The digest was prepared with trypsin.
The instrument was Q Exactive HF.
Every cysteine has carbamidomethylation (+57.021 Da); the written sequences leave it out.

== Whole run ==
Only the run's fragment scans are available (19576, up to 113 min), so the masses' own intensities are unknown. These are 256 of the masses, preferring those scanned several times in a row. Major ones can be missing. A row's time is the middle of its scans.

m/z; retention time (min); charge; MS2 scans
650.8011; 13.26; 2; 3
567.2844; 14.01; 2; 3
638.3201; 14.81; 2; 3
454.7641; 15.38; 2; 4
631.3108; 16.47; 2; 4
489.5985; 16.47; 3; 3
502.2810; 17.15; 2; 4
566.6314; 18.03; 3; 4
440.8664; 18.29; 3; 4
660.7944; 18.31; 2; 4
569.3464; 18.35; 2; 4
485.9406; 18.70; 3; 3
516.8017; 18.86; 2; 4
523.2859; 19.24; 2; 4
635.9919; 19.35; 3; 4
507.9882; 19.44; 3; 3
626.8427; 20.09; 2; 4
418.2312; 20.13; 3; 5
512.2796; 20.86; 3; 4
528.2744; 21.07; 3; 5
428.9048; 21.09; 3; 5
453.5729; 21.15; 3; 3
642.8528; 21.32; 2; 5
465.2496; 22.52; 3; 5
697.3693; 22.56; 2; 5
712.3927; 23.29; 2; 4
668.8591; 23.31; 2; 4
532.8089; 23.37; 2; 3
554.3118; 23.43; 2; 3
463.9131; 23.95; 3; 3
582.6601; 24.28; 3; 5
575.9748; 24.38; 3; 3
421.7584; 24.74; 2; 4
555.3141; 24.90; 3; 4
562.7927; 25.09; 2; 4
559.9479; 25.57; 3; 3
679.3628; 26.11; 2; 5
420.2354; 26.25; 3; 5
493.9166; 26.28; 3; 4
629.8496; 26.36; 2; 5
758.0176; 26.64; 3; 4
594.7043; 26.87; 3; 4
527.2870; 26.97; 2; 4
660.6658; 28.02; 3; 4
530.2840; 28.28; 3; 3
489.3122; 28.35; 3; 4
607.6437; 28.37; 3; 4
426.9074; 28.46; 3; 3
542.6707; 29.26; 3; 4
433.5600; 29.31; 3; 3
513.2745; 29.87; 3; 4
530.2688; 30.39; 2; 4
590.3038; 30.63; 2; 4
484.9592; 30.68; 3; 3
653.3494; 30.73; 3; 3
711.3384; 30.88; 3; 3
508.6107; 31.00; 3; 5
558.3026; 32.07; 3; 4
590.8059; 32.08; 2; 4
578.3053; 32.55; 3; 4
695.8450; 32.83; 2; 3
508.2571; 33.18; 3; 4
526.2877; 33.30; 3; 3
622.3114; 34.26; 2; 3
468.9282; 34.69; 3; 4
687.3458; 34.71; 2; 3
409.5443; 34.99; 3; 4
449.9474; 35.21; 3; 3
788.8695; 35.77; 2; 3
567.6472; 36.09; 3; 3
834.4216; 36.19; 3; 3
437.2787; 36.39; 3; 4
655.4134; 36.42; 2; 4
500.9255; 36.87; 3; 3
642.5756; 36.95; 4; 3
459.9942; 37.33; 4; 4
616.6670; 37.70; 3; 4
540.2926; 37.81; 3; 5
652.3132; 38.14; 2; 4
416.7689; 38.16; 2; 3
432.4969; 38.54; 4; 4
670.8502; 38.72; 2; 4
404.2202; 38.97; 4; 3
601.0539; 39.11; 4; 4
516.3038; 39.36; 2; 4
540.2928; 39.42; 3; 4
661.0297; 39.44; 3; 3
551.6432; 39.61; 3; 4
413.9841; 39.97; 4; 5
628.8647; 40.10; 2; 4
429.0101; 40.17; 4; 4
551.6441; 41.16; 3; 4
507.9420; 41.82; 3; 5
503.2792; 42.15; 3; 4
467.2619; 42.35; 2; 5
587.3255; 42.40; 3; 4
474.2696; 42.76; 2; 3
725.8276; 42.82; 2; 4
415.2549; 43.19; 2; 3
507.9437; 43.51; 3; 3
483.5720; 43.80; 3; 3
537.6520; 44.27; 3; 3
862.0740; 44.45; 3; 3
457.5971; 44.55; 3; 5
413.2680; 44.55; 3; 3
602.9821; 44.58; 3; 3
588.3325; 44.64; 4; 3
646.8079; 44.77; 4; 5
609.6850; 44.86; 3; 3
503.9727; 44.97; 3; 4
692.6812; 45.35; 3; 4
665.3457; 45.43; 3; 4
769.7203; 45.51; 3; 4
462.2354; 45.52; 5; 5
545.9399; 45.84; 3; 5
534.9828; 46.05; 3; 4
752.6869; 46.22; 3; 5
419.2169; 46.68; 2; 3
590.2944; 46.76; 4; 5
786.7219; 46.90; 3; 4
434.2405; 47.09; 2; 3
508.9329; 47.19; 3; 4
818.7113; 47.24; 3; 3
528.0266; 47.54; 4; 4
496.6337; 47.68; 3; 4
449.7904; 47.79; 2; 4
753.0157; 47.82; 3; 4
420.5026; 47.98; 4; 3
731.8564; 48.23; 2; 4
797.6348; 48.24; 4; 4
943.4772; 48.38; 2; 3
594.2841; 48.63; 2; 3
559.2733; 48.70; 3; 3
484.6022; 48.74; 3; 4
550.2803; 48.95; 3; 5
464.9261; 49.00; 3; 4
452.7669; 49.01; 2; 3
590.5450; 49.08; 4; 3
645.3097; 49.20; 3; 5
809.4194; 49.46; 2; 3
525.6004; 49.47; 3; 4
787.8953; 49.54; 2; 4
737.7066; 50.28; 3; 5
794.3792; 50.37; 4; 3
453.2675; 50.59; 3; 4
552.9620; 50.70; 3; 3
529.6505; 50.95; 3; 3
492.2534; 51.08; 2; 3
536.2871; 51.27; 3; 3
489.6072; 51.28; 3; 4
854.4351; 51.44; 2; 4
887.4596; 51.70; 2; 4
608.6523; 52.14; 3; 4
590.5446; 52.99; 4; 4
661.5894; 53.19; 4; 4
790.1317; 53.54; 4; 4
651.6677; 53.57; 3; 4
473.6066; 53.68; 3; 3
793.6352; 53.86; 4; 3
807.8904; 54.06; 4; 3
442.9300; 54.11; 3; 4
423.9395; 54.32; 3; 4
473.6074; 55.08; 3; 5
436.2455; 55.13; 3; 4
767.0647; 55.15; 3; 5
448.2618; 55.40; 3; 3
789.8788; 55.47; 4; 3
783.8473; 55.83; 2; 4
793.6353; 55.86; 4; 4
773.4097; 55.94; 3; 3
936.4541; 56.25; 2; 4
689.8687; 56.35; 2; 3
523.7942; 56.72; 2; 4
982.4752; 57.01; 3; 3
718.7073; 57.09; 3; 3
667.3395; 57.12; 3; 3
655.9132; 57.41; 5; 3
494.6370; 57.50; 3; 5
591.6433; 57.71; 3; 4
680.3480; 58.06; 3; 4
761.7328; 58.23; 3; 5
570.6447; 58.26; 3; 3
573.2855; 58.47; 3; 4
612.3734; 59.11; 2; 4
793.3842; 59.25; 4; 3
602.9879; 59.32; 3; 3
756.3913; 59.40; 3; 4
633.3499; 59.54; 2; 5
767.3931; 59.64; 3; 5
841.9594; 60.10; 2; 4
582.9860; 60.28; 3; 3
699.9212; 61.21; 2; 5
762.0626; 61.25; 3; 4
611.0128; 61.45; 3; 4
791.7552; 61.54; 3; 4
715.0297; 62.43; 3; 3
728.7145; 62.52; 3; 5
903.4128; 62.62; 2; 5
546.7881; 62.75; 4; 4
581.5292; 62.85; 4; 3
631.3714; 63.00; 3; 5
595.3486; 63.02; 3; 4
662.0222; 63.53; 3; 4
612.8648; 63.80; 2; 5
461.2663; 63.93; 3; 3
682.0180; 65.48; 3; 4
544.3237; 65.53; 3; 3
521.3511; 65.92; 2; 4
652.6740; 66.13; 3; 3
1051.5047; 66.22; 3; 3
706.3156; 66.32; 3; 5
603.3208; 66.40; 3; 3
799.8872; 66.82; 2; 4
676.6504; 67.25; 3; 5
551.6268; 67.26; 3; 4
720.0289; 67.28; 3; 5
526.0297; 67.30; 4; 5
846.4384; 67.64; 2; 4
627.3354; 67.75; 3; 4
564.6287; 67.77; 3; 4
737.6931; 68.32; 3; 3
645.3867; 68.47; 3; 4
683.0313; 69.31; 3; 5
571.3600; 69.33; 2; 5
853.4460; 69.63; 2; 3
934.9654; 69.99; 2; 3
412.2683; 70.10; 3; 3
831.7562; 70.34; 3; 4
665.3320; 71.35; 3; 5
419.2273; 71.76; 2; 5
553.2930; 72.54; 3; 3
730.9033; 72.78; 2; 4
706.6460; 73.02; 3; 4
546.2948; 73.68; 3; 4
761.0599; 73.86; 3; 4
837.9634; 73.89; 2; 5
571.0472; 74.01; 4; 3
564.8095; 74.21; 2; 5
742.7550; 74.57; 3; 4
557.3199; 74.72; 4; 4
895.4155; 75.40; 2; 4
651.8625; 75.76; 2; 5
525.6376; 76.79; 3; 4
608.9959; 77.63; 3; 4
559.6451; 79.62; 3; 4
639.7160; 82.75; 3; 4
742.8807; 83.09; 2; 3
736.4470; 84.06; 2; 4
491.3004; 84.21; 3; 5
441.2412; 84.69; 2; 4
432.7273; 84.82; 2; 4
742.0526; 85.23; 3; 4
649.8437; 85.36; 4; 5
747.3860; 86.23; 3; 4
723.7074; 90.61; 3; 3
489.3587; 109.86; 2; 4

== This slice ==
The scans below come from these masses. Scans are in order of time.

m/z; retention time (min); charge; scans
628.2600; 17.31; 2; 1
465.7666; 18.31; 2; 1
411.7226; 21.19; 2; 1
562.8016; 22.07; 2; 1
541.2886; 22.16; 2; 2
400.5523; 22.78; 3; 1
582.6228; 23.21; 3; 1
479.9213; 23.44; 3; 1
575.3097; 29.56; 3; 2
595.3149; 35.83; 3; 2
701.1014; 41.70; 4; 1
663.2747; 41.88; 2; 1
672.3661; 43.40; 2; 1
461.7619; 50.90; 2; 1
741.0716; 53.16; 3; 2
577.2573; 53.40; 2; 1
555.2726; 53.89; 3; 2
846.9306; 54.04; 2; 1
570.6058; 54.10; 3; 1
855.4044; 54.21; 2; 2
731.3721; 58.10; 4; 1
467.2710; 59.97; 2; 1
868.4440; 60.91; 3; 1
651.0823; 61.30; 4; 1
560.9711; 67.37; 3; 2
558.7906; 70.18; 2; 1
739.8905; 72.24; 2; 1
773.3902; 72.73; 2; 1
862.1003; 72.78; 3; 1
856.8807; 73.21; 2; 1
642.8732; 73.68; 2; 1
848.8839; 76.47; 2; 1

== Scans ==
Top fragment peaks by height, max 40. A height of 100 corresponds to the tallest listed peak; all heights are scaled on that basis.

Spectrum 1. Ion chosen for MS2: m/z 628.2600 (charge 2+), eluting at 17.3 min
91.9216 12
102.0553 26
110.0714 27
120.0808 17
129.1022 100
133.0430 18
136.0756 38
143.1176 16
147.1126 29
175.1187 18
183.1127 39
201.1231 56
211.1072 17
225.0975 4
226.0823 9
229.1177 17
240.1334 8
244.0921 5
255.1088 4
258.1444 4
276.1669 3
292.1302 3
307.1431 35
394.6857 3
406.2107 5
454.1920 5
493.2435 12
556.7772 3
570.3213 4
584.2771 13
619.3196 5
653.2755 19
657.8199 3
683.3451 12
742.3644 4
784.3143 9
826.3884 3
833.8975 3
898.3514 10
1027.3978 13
Identified fragments: y(1) +K = 147.1126; y(2) +C = 307.1431; y(3) +V = 406.2107; y(4) +S = 493.2435; y(5) +C = 653.2755; y(6) +M = 784.3143; y(7) +N = 898.3514; y(8) +E = 1027.3978; b(2) +EV = 229.1177; y(1)-H2O = 129.1022; b(2)-H2O = 211.1072; b(4)-H2O = 454.1920; a(1) = 102.0553; a(2) = 201.1231; int. EN-H2O = 226.0823; int. EN = 244.0921; immonium C(cam) = 133.0430
Peptide: EVENMCSVCK, probability 99%

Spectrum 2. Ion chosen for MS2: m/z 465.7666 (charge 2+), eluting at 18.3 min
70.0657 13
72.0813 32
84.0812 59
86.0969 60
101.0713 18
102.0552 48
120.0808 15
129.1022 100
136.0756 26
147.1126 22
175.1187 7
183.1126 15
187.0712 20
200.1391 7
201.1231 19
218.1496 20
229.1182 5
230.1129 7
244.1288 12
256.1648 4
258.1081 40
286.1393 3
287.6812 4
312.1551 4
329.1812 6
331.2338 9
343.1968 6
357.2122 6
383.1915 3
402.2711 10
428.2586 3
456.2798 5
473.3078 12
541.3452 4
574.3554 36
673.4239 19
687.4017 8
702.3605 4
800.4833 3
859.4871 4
Identified fragments: y(1) +K = 147.1126; y(2) +A = 218.1496; y(3) +I = 331.2338; y(4) +A = 402.2711; y(5) +A = 473.3078; y(6) +T = 574.3554; y(6)(2+) = 287.6812; y(7) +V = 673.4239; y(9) +GE = 859.4871; b(3) +AGE = 258.1081; y(1)-H2O = 129.1022; y(2)-H2O = 200.1391; y(2)-NH3 = 201.1231; y(5)-NH3 = 456.2798; a(2) = 101.0713; a(3) = 230.1129; int. GE = 187.0712; int. EV = 229.1182; int. TAA = 244.1288; int. AAI = 256.1648; int. GEV = 286.1393; int. VTAA = 343.1968; int. TAAI = 357.2122; immonium V = 72.0813; immonium K-NH3 = 84.0812; immonium L/I = 86.0969; immonium E = 102.0552
Peptide: AGEVTAAIAK, probability 99%

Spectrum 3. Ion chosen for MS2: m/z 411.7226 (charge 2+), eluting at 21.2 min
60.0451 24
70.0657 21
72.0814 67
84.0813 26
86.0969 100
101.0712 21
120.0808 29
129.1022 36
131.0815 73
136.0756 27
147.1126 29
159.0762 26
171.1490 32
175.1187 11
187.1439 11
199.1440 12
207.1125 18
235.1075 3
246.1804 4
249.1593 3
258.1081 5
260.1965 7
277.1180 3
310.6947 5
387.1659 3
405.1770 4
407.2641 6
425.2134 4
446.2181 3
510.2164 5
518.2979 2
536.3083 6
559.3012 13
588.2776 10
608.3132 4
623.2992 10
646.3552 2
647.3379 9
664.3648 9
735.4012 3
Identified fragments: y(1) +K = 147.1126; y(2) +L = 260.1965; y(3) +F = 407.2641; y(4) +E = 536.3083; y(5) +Q = 664.3648; y(6) +A = 735.4012; b(2) +SA = 159.0762; y(1)-H2O = 129.1022; y(4)-H2O = 518.2979; y(5)-H2O = 646.3552; y(5)-NH3 = 647.3379; a(1) = 60.0451; a(2) = 131.0815; int. QE = 258.1081; int. EF = 277.1180; int. QEF-H2O = 387.1659; int. QEF = 405.1770; immonium K-NH3 = 84.0813; immonium L/I = 86.0969; immonium Q = 101.0712; immonium F = 120.0808
Peptide: SAQEFLK, probability 98%

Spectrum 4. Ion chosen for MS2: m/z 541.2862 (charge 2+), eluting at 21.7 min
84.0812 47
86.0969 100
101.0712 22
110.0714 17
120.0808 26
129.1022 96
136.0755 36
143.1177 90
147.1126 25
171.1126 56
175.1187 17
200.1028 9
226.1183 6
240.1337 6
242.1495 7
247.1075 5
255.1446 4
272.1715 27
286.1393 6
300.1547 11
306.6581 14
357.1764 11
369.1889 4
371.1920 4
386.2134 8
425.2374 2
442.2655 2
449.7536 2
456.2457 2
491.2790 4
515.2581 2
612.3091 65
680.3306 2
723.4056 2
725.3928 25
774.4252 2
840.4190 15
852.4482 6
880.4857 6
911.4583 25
Identified fragments: y(1) +R = 175.1187; y(2) +P = 272.1715; y(3) +N = 386.2134; y(4) +E = 515.2581; y(5) +P = 612.3091; y(5)(2+) = 306.6581; y(6) +L = 725.3928; y(7) +D = 840.4190; y(8) +A = 911.4583; b(2) +AV = 171.1126; b(3) +A = 242.1495; b(4) +D = 357.1764; y(2)-NH3 = 255.1446; y(3)-NH3 = 369.1889; a(2) = 143.1177; int. VAD = 286.1393; int. ADL = 300.1547; immonium L/I = 86.0969
Peptide: AVADLPENPR, probability 99%

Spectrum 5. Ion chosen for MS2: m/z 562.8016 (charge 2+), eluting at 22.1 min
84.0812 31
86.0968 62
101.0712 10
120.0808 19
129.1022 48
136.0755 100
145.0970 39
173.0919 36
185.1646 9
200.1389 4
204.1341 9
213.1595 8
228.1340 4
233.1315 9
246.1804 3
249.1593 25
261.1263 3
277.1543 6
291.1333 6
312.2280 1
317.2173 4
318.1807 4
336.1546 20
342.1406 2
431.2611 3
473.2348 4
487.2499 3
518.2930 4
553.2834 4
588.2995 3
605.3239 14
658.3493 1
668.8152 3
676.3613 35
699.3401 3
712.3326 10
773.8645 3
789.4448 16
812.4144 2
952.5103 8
Identified fragments: y(2) +GK = 204.1341; y(3) +L = 317.2173; y(4) +N = 431.2611; y(5) +S = 518.2930; y(6) +S = 605.3239; y(7) +A = 676.3613; y(8) +I = 789.4448; y(9) +Y = 952.5103; b(2) +TA = 173.0919; b(3) +Y = 336.1546; y(1)-H2O = 129.1022; y(6)-NH3 = 588.2995; y(7)-H2O = 658.3493; a(2) = 145.0970; int. NL-CO = 200.1389; int. NL = 228.1340; int. YI-CO = 249.1593; int. YI = 277.1543; immonium K-NH3 = 84.0812; immonium L/I = 86.0968; immonium Y = 136.0755
Peptide: TAYIASSNLGK, probability 99%

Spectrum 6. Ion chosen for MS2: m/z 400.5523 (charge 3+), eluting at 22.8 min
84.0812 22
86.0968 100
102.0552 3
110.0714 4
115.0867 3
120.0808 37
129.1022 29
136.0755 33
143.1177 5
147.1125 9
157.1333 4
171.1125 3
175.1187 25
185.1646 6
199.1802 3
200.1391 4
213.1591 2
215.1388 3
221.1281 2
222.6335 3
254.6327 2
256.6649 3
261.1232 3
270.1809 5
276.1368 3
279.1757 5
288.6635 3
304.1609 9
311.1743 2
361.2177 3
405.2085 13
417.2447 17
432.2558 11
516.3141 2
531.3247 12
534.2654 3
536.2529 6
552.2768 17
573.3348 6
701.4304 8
Identified fragments: y(1) +R = 175.1187; y(2) +E = 304.1609; y(3) +L = 417.2447; y(4) +V = 516.3141; y(5) +G = 573.3348; b(2) +AK = 200.1391; int. VL-CO = 185.1646; int. VL = 213.1591; int. GVL = 270.1809; immonium K-NH3 = 84.0812; immonium L/I = 86.0968; immonium E = 102.0552; immonium Y = 136.0755
Peptide: AKYTYGVLER, probability 99%

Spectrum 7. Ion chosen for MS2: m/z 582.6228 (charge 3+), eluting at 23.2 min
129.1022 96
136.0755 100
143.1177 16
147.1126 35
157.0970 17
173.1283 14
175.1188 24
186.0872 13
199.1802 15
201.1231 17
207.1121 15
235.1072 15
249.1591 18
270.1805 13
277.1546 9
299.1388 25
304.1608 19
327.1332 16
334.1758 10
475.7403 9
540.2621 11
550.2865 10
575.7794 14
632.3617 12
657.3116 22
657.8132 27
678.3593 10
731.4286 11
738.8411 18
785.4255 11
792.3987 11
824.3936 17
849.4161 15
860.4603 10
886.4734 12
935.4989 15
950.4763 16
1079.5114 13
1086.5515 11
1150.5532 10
Identified fragments: y(1) +K = 147.1126; y(7) = 792.3987; y(8) +G = 849.4161; y(9) +T = 950.4763; y(9)(2+) = 475.7403; y(10) +E = 1079.5114; y(10)(2+) = 540.2621; y(11) +A = 1150.5532; y(11)(2+) = 575.7794; y(12)(2+) +Y = 657.3116; y(13)(2+) +Y = 738.8411; b(2) +VG = 157.0970; b(3) +L = 270.1805; y(8)-CH4SO = 785.4255; y(9)-CH4SO = 886.4734; y(11)-CH4SO = 1086.5515; a(2) = 129.1022; int. YA-CO = 207.1121; int. YA = 235.1072; int. LY-CO = 249.1591; int. LY = 277.1546; int. YY-CO = 299.1388; int. YY = 327.1332; int. GLY = 334.1758; immonium Y = 136.0755; y(12)(2+)+i = 657.8132
Peptide: VGLYYAETGASM(+15.99)RPSK, probability 99%

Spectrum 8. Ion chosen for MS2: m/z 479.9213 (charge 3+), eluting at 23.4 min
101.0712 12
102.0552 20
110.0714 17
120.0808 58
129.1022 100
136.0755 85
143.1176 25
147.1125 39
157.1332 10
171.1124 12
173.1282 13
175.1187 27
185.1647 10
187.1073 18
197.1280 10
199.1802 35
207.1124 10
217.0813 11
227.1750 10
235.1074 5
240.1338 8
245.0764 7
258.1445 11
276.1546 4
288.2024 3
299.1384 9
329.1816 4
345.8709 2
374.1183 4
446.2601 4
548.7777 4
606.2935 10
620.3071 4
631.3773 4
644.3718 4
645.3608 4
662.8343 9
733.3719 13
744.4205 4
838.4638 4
Identified fragments: y(1) +K = 147.1125; y(2) +E = 276.1546; y(4) +AV = 446.2601; y(7) +YKT = 838.4638; y(9)(2+) +EE = 548.7777; y(10)(2+) +D = 606.2935; y(11)(2+) +L = 662.8343; b(2) +IL = 227.1750; y(1)-H2O = 129.1022; y(2)-H2O = 258.1445; a(2) = 199.1802; int. DEE = 374.1183; immonium E = 102.0552; immonium Y = 136.0755
Peptide: ILDEEYKTAVEK, probability 99%

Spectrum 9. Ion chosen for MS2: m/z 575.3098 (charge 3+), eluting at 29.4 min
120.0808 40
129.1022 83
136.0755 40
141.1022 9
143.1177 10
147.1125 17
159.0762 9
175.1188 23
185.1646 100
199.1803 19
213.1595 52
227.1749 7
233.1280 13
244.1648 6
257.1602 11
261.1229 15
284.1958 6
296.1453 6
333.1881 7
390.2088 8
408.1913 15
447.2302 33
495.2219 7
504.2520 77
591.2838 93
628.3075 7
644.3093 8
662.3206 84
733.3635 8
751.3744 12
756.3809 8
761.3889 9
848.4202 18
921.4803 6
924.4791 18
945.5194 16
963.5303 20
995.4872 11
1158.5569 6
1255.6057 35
Identified fragments: y(1) +R = 175.1188; y(3) +TG = 333.1881; y(4) +G = 390.2088; y(5) +G = 447.2302; y(6) +G = 504.2520; y(7) +S = 591.2838; y(7)(2+) = 296.1453; y(8) +A = 662.3206; y(9) +V = 761.3889; y(10) +S = 848.4202; y(11) +F = 995.4872; y(12) +Y = 1158.5569; y(13) +P = 1255.6057; y(13)(2+) = 628.3075; y(16)(2+) +AGK = 756.3809; b(2) +VL = 213.1595; b(3) +A = 284.1958; b(9) = 963.5303; y(8)-H2O = 644.3093; b(9)-H2O = 945.5194; a(2) = 185.1646; int. AS = 159.0762; int. PY-CO = 233.1280; int. AGK = 257.1602; int. PY = 261.1229; int. PYF = 408.1913; int. PYFS = 495.2219; immonium F = 120.0808; immonium Y = 136.0755
Peptide: VLAGKPYFSVASGGGTGR, probability 99%

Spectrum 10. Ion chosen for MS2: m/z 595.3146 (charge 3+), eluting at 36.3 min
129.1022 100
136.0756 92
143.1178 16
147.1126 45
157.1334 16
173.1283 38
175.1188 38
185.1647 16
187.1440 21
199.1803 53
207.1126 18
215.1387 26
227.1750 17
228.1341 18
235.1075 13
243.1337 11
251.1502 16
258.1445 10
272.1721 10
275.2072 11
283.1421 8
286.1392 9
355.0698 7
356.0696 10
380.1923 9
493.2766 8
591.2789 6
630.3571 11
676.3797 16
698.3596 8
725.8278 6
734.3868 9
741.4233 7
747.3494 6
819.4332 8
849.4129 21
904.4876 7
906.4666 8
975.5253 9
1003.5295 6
Identified fragments: y(1) +K = 147.1126; y(2) +K = 275.2072; y(6) = 734.3868; y(7) +D = 849.4129; b(2) +IH = 251.1502; b(3) +E = 380.1923; b(4) +L = 493.2766; y(1)-H2O = 129.1022
Peptide: IHELLESLDADCIKK, probability 99%

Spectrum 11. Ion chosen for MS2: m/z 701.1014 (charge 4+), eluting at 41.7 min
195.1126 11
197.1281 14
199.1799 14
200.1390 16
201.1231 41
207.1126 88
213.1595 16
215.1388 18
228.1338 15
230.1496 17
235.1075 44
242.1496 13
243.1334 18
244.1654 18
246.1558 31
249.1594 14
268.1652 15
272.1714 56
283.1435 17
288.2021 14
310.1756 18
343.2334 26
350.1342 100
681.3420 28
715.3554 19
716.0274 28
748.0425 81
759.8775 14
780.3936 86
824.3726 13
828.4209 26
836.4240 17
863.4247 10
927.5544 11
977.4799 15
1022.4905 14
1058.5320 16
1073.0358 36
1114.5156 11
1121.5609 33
Identified fragments: no assignments
Peptide: not identified

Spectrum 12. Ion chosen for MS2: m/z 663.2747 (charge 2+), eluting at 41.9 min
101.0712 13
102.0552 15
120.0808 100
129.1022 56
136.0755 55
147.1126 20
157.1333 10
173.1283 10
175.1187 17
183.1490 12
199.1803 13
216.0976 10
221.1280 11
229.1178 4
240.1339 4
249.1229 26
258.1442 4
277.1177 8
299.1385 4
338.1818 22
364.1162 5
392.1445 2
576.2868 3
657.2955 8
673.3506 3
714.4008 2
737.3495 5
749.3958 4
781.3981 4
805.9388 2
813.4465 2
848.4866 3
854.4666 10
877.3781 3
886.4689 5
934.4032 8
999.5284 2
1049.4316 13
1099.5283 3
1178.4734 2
Identified fragments: y(1) +R = 175.1187; y(2) +Y = 338.1818; y(5) +GFD = 657.2955; y(7) +GY = 877.3781; y(8) +G = 934.4032; y(9) +D = 1049.4316; y(10) +E = 1178.4734; b(2) +FE = 277.1177; b(3) +D = 392.1445; a(2) = 249.1229; immonium E = 102.0552; immonium F = 120.0808; immonium Y = 136.0755
Peptide: FEDGGYGFDYR, probability 99%

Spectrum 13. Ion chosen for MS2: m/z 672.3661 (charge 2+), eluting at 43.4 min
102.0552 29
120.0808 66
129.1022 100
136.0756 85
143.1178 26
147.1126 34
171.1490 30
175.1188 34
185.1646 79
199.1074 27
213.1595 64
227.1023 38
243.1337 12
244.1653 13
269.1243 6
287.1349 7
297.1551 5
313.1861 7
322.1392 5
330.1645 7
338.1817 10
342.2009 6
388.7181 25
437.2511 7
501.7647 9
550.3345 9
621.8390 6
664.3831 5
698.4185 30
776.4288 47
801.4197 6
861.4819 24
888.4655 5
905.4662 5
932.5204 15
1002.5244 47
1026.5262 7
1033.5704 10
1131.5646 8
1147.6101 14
Identified fragments: y(1) +R = 175.1188; y(2) +Y = 338.1817; y(3) +V = 437.2511; y(4) +L = 550.3345; y(6) +PE = 776.4288; y(6)(2+) = 388.7181; y(7) +E = 905.4662; y(8) +P = 1002.5244; y(8)(2+) = 501.7647; y(9) +E = 1131.5646; b(2) +VL = 213.1595; b(3) +E = 342.2009; a(2) = 185.1646; int. EP-CO = 199.1074; int. EP = 227.1023; int. LE = 243.1337; immonium E = 102.0552; immonium Y = 136.0756
Peptide: VLEPEPELVYR, probability 99%

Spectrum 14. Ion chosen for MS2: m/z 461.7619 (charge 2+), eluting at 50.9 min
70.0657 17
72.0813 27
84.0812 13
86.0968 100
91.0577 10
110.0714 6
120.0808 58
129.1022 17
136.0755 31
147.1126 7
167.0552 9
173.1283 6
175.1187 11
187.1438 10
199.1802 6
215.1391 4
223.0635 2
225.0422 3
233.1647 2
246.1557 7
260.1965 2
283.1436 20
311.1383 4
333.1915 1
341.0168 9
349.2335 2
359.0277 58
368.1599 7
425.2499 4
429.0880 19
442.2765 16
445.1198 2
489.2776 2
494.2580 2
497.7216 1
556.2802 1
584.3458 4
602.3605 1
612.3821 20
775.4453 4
Identified fragments: y(1) +R = 175.1187; y(4) +PGL = 442.2765; y(6) +GL = 612.3821; y(7) +Y = 775.4453; b(2) +FY = 311.1383; b(3) +G = 368.1599; y(4)-NH3 = 425.2499; a(2) = 283.1436; immonium P = 70.0657; immonium L/I = 86.0968; immonium F = 120.0808; immonium Y = 136.0755
Peptide: FYGLPGLR, probability 99%

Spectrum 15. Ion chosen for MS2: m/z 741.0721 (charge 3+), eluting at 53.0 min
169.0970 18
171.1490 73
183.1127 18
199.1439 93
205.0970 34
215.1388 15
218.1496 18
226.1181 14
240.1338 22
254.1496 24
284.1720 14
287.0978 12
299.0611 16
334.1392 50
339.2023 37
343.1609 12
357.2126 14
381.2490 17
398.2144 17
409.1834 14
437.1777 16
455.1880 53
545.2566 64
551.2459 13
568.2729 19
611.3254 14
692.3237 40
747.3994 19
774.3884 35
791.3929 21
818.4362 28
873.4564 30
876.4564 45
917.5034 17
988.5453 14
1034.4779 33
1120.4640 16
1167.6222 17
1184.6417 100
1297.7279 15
Identified fragments: y(2) +HK = 284.1720; y(3) +N = 398.2144; y(5) +NV = 611.3254; y(6) +Y = 774.3884; y(7) +V = 873.4564; y(10) +PTI = 1184.6417; y(11) +L = 1297.7279; y(16)(2+) = 876.4564; b(2) +VV = 199.1439; y(10)-NH3 = 1167.6222; b(4)-H2O = 381.2490; a(2) = 171.1490; int. AP = 169.0970; int. TI = 215.1388; int. PAG = 226.1181; int. APA = 240.1338; int. GND = 287.0978; int. NDL = 343.1609; int. PAGND = 455.1880; int. PAGNDL = 568.2729
Peptide: VVISAPAGNDLPTIVYNVNHK, probability 90%

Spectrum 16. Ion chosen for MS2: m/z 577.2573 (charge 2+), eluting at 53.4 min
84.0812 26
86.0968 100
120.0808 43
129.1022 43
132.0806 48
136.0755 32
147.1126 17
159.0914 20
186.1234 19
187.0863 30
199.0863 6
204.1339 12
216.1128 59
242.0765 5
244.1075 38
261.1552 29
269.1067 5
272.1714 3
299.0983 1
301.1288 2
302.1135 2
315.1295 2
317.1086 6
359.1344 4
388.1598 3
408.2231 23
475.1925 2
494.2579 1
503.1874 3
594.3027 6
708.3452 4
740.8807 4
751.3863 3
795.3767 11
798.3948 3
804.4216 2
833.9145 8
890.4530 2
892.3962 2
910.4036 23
Identified fragments: y(1) +K = 147.1126; y(2) +G = 204.1339; y(3) +G = 261.1552; y(4) +F = 408.2231; y(5) +W = 594.3027; y(6) +N = 708.3452; y(7) +S = 795.3767; y(8) +D = 910.4036; b(2) +GW = 244.1075; b(3) +D = 359.1344; y(1)-H2O = 129.1022; y(2)-H2O = 186.1234; y(8)-H2O = 892.3962; a(2) = 216.1128; int. DSN-H2O = 299.0983; int. NW = 301.1288; int. WD = 302.1135; int. DSN = 317.1086; int. SNW = 388.1598; int. WDSN = 503.1874; immonium K-NH3 = 84.0812; immonium F = 120.0808; immonium W = 159.0914
Peptide: GWDSNWFGGK, probability 99%

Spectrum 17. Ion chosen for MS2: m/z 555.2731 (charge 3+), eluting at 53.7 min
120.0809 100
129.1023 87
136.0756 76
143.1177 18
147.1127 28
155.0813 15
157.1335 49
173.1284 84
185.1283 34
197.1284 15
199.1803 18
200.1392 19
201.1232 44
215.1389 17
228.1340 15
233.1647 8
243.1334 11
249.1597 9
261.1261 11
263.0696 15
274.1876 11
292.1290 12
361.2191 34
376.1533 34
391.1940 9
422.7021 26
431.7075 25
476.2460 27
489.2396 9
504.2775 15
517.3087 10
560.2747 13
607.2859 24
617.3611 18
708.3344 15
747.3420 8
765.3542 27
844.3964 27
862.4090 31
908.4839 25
Identified fragments: y(2) +VR = 274.1876; y(3) +S = 361.2191; y(4) +D = 476.2460; y(5) +M = 607.2859; y(6) +T = 708.3344; y(7) +G = 765.3542; y(8) +P = 862.4090; y(8)(2+) = 431.7075; b(2) +AI = 185.1283; b(5) +LM(+15.99)D = 560.2747; y(7)-H2O = 747.3420; y(8)-H2O = 844.3964; y(8)-H2O(2+) = 422.7021; a(2) = 157.1335; int. LM(+15.99)D = 376.1533; int. ILM(+15.99)D = 489.2396
Peptide: AILM(+15.99)DLEPGTMDSVR, probability 99%

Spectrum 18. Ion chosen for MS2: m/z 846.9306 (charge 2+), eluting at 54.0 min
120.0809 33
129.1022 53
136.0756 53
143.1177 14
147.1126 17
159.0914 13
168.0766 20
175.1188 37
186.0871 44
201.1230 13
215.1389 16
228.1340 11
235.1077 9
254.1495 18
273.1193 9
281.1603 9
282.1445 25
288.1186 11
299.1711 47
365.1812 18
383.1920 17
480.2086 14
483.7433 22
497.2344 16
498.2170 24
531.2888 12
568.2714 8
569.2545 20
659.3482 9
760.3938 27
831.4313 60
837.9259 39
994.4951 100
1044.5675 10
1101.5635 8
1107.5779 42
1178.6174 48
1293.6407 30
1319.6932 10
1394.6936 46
Identified fragments: y(1) +R = 175.1188; y(4) +NLE = 531.2888; y(5) +Q = 659.3482; y(6) +T = 760.3938; y(7) +A = 831.4313; y(8) +Y = 994.4951; y(9) +L = 1107.5779; y(10) +A = 1178.6174; y(11) +D = 1293.6407; y(12) +T = 1394.6936; b(2) +QG = 186.0871; b(3) +I = 299.1711; b(2)-H2O = 168.0766; b(3)-H2O = 281.1603; b(3)-NH3 = 282.1445; b(4)-NH3 = 383.1920; b(5)-H2O = 497.2344; b(5)-NH3 = 498.2170; b(6)-H2O = 568.2714; b(6)-NH3 = 569.2545; parent-H2O(2+) = 837.9259; int. IT = 215.1389; int. NL = 228.1340; int. YA = 235.1077; int. TDA = 288.1186; immonium Y = 136.0756
Peptide: QGITDALYATQNLER, probability 99%

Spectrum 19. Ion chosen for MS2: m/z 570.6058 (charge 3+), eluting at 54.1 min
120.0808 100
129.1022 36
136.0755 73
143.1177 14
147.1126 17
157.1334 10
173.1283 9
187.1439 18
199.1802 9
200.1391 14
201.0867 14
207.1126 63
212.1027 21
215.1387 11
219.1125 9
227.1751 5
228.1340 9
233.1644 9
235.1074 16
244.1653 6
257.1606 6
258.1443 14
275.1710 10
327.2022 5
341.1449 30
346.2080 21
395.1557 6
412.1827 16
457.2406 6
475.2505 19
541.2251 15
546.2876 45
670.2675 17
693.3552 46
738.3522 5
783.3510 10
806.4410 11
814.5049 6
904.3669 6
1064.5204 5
Identified fragments: y(1) +K = 147.1126; y(2) +Q = 275.1710; y(3) +A = 346.2080; y(4) +E = 475.2505; y(5) +A = 546.2876; y(6) +F = 693.3552; y(7) +L = 806.4410; y(9) +EE = 1064.5204; y(13)(2+) = 738.3522; b(2) +AY = 235.1074; b(8) = 904.3669; y(1)-H2O = 129.1022; y(2)-H2O = 257.1606; y(2)-NH3 = 258.1443; y(4)-H2O = 457.2406; a(2) = 207.1126; int. EA = 201.0867; int. PN = 212.1027; int. FA = 219.1125; int. PNE = 341.1449; int. PNEA = 412.1827; int. PNEAE = 541.2251; int. PNEAEE = 670.2675; immonium F = 120.0808; immonium Y = 136.0755
Peptide: AYPNEAEELFAEAQK, probability 99%

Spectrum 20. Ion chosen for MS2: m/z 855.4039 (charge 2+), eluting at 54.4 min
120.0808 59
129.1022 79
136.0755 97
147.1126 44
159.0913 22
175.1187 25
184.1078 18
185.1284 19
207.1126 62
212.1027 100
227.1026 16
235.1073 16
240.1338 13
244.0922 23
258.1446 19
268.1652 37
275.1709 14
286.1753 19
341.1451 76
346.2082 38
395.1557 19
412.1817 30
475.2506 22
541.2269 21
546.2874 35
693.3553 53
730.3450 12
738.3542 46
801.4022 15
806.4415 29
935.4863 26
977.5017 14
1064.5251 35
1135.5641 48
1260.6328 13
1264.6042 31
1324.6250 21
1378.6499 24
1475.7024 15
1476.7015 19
The same neutral mass as scan 19, at another charge and at about the same time. Recurring here: that scan's y(2), y(3), y(4), y(5), y(6), y(7), y(9) and y(13)(2+).
Identified fragments: y(1) +K = 147.1126; y(2) +Q = 275.1709; y(3) +A = 346.2082; y(4) +E = 475.2506; y(5) +A = 546.2874; y(6) +F = 693.3553; y(7) +L = 806.4415; y(8) +E = 935.4863; y(9) +E = 1064.5251; y(10) +A = 1135.5641; y(11) +E = 1264.6042; y(12) +N = 1378.6499; y(13) +P = 1475.7024; y(13)(2+) = 738.3542; b(2) +AY = 235.1073; y(1)-H2O = 129.1022; y(2)-NH3 = 258.1446; a(2) = 207.1126; int. PN-CO = 184.1078; int. PN = 212.1027; int. NE = 244.0922; int. PNE = 341.1451; int. PNEA = 412.1817; int. PNEAE = 541.2269; immonium F = 120.0808; immonium Y = 136.0755; y(13)+i = 1476.7015
Peptide: AYPNEAEELFAEAQK, probability 99%

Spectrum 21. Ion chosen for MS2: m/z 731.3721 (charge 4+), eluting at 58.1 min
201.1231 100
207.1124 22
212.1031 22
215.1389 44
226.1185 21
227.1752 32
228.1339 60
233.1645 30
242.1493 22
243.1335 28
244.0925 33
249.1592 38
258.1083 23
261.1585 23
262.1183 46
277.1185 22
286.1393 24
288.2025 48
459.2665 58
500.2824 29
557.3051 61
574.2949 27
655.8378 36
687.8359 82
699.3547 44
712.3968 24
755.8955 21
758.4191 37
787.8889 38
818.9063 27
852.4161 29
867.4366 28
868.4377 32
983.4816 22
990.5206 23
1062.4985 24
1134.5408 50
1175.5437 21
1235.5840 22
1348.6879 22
Identified fragments: y(4) = 459.2665; y(5) +D = 574.2949; y(7) +AI = 758.4191; y(12)(2+) = 687.8359; y(14)(2+) +LS = 787.8889; y(15)(2+) +E = 852.4161; b(6) = 712.3968; b(11) = 1348.6879; y(12)-CH4SO(2+) = 655.8378; y(14)-CH4SO(2+) = 755.8955; int. IDG = 286.1393
Peptide: VKENIQVFNFELSPEDM(+15.99)KAIDGLNR, probability 90%

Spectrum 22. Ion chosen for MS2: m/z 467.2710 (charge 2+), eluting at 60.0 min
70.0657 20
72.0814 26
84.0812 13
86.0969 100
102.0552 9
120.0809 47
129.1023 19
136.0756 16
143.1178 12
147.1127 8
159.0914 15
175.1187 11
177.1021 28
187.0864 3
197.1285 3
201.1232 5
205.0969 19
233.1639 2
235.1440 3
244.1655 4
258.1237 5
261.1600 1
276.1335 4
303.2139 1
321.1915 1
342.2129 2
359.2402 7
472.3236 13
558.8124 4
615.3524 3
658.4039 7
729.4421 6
Identified fragments: no assignments
Peptide: unidentified

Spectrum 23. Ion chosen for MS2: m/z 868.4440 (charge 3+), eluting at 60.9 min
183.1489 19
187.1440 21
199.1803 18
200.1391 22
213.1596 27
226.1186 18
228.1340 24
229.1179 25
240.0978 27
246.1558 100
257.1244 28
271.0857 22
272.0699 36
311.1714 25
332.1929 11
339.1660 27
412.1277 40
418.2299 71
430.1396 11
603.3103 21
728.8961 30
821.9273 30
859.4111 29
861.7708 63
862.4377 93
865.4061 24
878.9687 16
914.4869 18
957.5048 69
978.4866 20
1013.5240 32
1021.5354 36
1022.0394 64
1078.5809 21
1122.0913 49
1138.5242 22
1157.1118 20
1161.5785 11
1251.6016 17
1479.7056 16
Identified fragments: y(2) +AR = 246.1558; y(13)(2+) = 728.8961; y(15)(2+) +AD = 821.9273; y(18)(2+) +SAI = 957.5048; y(19)(2+) +Q = 1021.5354; y(22)(2+) +ASL = 1157.1118; b(2)-H2O = 271.0857; b(2)-NH3 = 272.0699; b(4)-NH3 = 430.1396; parent-H2O(3+) = 861.7708; y(19)(2+)+i = 1022.0394
Peptide: QCASLQSAIADAEQRGELALKDAR via the M+2 peak, probability 90%

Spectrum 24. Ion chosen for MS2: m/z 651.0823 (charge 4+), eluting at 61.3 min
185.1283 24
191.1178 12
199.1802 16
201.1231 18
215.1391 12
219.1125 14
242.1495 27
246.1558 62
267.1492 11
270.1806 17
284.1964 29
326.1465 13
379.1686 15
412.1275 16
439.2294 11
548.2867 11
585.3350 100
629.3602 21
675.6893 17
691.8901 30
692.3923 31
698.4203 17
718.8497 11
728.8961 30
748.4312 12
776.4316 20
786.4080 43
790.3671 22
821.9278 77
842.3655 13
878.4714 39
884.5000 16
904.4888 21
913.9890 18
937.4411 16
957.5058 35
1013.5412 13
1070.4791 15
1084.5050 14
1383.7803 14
Identified fragments: y(2) +AR = 246.1558; y(13)(2+) = 728.8961; y(14)(2+) +D = 786.4080; y(15)(2+) +A = 821.9278; y(15)(3+) = 548.2867; y(16)(2+) +I = 878.4714; y(17)(2+) +A = 913.9890; y(18)(2+) +S = 957.5058; y(5)-NH3 = 585.3350; int. AI = 185.1283; int. SL = 201.1231; int. LQ = 242.1495
Peptide: QCASLQSAIADAEQRGELALKDAR, probability 90%

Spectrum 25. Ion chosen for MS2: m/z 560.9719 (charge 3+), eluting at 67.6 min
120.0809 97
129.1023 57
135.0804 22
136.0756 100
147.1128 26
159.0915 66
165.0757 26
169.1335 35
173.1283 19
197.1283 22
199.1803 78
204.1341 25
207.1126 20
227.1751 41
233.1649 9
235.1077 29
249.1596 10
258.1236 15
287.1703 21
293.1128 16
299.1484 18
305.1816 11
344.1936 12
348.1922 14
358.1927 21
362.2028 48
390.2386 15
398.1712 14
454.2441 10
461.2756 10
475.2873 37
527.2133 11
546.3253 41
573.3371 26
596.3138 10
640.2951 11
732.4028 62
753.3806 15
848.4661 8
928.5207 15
Identified fragments: y(1) +K = 147.1128; y(3) +GT = 305.1816; y(4) +G = 362.2028; y(7) +EVY = 753.3806; b(9) = 928.5207; y(1)-H2O = 129.1023; y(3)-H2O = 287.1703; y(4)-H2O = 344.1936; a(2) = 249.1596; immonium Y = 136.0756
Peptide: YLGVPLLGDEVYGGTK, probability 30%

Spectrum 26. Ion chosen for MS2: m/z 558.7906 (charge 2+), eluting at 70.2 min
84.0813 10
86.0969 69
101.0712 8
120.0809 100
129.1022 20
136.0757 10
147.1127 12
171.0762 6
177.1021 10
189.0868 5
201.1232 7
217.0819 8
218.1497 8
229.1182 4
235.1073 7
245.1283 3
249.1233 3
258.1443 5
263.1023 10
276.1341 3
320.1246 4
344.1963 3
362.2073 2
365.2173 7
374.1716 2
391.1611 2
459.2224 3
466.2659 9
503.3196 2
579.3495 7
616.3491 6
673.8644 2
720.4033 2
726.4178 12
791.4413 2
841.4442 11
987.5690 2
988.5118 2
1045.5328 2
Identified fragments: y(1) +K = 147.1127; y(3) +AF = 365.2173; y(4) +T = 466.2659; y(5) +L = 579.3495; y(6) +F = 726.4178; y(7) +D = 841.4442; b(2) +M(+15.99)K = 276.1341; b(3) +D = 391.1611; y(1)-H2O = 129.1022; int. DF-CO = 235.1073; int. DF = 263.1023; int. FLT-H2O = 344.1963; int. FLT = 362.2073; immonium K-NH3 = 84.0813; immonium L/I = 86.0969; immonium F = 120.0809
Peptide: M(+15.99)KDFLTAFK, probability 90%

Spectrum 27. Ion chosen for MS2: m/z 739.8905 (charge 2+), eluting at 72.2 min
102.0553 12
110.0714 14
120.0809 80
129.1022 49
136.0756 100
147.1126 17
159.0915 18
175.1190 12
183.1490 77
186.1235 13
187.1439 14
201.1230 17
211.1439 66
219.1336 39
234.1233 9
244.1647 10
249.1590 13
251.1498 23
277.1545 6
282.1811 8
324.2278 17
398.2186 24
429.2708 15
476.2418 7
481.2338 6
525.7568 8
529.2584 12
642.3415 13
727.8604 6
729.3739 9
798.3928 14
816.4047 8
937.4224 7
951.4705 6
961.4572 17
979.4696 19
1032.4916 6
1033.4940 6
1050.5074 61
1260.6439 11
Identified fragments: y(2) +IS = 219.1336; y(4) +PI = 429.2708; b(2) +IH = 251.1498; b(3) +F = 398.2186; b(4) +M = 529.2584; b(5) +L = 642.3415; b(6) +S = 729.3739; b(7) +S = 816.4047; b(8) +Y = 979.4696; b(9) +A = 1050.5074; b(9)(2+) = 525.7568; b(11) +PI = 1260.6439; y(2)-H2O = 201.1230; b(7)-H2O = 798.3928; b(8)-H2O = 961.4572; b(8)-H2O(2+) = 481.2338; b(9)-H2O = 1032.4916; a(8) = 951.4705; int. PI-CO = 183.1490; int. PI = 211.1439; int. API = 282.1811; int. PII = 324.2278; immonium H = 110.0714; immonium F = 120.0809; immonium Y = 136.0756; b(9)-H2O+i = 1033.4940
Peptide: IHFMLSSYAPIIS, probability 99%

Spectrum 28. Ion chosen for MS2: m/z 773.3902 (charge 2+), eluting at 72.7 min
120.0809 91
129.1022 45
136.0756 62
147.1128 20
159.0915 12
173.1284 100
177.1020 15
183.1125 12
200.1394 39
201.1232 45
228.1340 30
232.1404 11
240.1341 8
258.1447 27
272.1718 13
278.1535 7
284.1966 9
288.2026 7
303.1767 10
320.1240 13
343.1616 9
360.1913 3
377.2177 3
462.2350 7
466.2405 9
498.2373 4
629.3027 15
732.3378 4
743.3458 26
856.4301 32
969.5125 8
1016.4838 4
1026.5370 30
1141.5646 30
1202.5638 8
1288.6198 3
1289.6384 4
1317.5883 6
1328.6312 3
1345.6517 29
Identified fragments: y(2) +GR = 232.1404; y(3) +A = 303.1767; y(4) +Y = 466.2405; y(5) +Y = 629.3027; y(6) +N = 743.3458; y(7) +L = 856.4301; y(8) +L = 969.5125; y(9) +G = 1026.5370; y(10) +D = 1141.5646; y(11) +F = 1288.6198; y(12) +G = 1345.6517; b(2) +SI = 201.1232; b(3) +G = 258.1447; y(12)-NH3 = 1328.6312; b(2)-H2O = 183.1125; b(3)-H2O = 240.1341; a(2) = 173.1284; int. LN-CO = 200.1394; int. LN = 228.1340; int. GLL = 284.1966; int. GFD = 320.1240; immonium F = 120.0809; immonium Y = 136.0756
Peptide: SIGFDGLLNYYAGR, probability 99%

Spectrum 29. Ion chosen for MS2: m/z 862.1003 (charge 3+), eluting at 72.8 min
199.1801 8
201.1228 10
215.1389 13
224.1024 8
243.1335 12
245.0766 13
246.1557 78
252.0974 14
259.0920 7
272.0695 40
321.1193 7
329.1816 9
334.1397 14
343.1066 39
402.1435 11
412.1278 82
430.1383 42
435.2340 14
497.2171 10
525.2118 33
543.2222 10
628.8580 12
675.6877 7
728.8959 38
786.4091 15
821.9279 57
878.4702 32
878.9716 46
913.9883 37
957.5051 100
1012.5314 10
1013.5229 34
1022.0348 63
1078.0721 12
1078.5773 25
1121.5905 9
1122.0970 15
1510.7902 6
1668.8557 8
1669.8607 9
Against scan 24, the neutral mass is about 17.02 Da lighter. Recurring here: scan 24's y(2), y(13)(2+), y(14)(2+), y(15)(2+), y(16)(2+), y(17)(2+) and y(18)(2+).
Identified fragments: y(2) +AR = 246.1557; y(11)(2+) = 628.8580; y(13)(2+) +AE = 728.8959; y(14)(2+) +D = 786.4091; y(15)(2+) +A = 821.9279; y(16)(2+) +I = 878.4702; y(17)(2+) +A = 913.9883; y(18)(2+) +S = 957.5051; y(20)(2+) +LQ = 1078.0721; y(21)(2+) +S = 1121.5905; b(2) +(-17.03)-QC = 272.0695; b(3) +A = 343.1066; b(4) +S = 430.1383; b(5) +L = 543.2222; y(19)-H2O(2+) = 1012.5314; b(4)-H2O = 412.1278; b(5)-H2O = 525.2118; a(4) = 402.1435; int. SL = 201.1228; int. EL-CO = 215.1389; int. EL = 243.1335; int. SLQ = 329.1816; y(16)(2+)+i = 878.9716; y(20)(2+)+i = 1078.5773; y(21)(2+)+i = 1122.0970
Peptide: (-17.03)-QCASLQSAIADAEQRGELALKDAR, probability 99%

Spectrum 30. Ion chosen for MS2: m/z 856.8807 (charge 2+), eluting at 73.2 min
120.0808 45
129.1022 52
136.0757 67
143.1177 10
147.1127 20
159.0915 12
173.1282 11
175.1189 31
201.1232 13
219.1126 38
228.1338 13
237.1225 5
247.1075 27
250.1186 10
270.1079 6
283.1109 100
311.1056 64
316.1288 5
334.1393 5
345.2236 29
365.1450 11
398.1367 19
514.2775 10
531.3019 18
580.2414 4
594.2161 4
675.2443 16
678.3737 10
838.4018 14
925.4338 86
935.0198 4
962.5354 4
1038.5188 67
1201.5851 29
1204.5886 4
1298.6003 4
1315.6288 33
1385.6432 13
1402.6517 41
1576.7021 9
Identified fragments: y(1) +R = 175.1189; y(3) +GL = 345.2236; y(4) +W = 531.3019; y(5) +F = 678.3737; y(6) +C = 838.4018; y(7) +S = 925.4338; y(8) +L = 1038.5188; y(9) +Y = 1201.5851; y(10) +N = 1315.6288; y(11) +S = 1402.6517; b(2) +M(+15.99)Y = 311.1056; b(3) +S = 398.1367; b(5) +NY = 675.2443; y(4)-NH3 = 514.2775; y(10)-NH3 = 1298.6003; b(2)-CH4SO = 247.1075; b(3)-CH4SO = 334.1393; a(2) = 283.1109; int. LS-CO = 173.1282; int. LS = 201.1232; int. YSN = 365.1450; immonium F = 120.0808; immonium Y = 136.0757; immonium W = 159.0915
Peptide: M(+15.99)YSNYLSCFWGLR, probability 99%

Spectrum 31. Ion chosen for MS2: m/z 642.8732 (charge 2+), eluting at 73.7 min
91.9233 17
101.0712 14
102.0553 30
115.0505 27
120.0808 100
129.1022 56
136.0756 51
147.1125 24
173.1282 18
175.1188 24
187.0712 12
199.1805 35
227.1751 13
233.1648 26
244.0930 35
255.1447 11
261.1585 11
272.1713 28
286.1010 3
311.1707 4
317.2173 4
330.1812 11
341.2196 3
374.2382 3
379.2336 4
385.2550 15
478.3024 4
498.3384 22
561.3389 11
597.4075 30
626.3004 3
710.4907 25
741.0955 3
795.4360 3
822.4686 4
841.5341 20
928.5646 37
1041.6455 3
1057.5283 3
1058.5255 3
Identified fragments: y(1) +R = 175.1188; y(2) +P = 272.1713; y(3) +L = 385.2550; y(4) +L = 498.3384; y(5) +V = 597.4075; y(6) +L = 710.4907; y(7) +M = 841.5341; y(8) +S = 928.5646; y(9) +L = 1041.6455; b(2) +GG = 115.0505; b(3) +E = 244.0930; y(2)-NH3 = 255.1447; immonium E = 102.0553
Peptide: GGELSMLVLLPR, probability 99%

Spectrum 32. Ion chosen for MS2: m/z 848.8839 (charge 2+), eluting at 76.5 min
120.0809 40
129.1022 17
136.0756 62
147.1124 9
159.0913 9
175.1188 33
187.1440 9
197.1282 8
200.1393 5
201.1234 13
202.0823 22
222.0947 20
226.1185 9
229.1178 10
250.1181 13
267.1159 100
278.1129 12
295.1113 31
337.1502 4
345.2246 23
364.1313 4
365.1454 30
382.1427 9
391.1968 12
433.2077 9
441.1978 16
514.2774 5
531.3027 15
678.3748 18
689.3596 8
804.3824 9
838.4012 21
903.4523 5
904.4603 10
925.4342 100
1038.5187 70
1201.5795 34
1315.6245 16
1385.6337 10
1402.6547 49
Compared with scan 30, the neutral mass is about 15.99 Da lighter. The peaks in common include scan 30's y(4), y(5), y(6), y(7), y(8), y(9), y(10) and y(11). Moved by the same mass: scan 30's b(2) to 295.1113, b(3) to 382.1427.
Identified fragments: y(1) +R = 175.1188; y(3) +GL = 345.2246; y(4) +W = 531.3027; y(5) +F = 678.3748; y(6) +C = 838.4012; y(7) +S = 925.4342; y(8) +L = 1038.5187; y(9) +Y = 1201.5795; y(10) +N = 1315.6245; y(11) +S = 1402.6547; b(2) +MY = 295.1113; b(3) +S = 382.1427; y(4)-NH3 = 514.2774; y(11)-NH3 = 1385.6337; b(3)-H2O = 364.1313; a(2) = 267.1159; int. LS = 201.1234; int. SN = 202.0823; int. NY-CO = 250.1181; int. NY = 278.1129; int. YSN = 365.1454; int. NYL = 391.1968; immonium F = 120.0809; immonium Y = 136.0756; immonium W = 159.0913
Peptide: MYSNYLSCFWGLR, probability 99%

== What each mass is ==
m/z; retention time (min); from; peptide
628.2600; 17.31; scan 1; EVENMCSVCK
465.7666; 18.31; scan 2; AGEVTAAIAK
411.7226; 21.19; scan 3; SAQEFLK
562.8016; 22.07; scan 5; TAYIASSNLGK
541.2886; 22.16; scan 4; AVADLPENPR
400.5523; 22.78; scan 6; AKYTYGVLER
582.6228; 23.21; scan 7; VGLYYAETGASM(+15.99)RPSK
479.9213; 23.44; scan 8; ILDEEYKTAVEK
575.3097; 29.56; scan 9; VLAGKPYFSVASGGGTGR
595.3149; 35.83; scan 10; IHELLESLDADCIKK
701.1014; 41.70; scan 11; unknown
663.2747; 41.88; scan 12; FEDGGYGFDYR
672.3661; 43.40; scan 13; VLEPEPELVYR
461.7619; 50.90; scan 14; FYGLPGLR
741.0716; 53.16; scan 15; VVISAPAGNDLPTIVYNVNHK
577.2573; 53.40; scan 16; GWDSNWFGGK
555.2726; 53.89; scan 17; AILM(+15.99)DLEPGTMDSVR
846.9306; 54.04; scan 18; QGITDALYATQNLER
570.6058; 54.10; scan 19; AYPNEAEELFAEAQK
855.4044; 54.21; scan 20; AYPNEAEELFAEAQK
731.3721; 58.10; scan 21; VKENIQVFNFELSPEDM(+15.99)KAIDGLNR
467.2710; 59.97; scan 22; unknown
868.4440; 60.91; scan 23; QCASLQSAIADAEQRGELALKDAR via the M+2 peak
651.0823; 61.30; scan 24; QCASLQSAIADAEQRGELALKDAR
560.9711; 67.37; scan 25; YLGVPLLGDEVYGGTK (only a guess)
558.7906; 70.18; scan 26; M(+15.99)KDFLTAFK
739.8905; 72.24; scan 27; IHFMLSSYAPIIS
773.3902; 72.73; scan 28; SIGFDGLLNYYAGR
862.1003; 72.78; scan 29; (-17.03)-QCASLQSAIADAEQRGELALKDAR
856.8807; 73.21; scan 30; M(+15.99)YSNYLSCFWGLR
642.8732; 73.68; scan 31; GGELSMLVLLPR
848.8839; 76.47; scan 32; MYSNYLSCFWGLR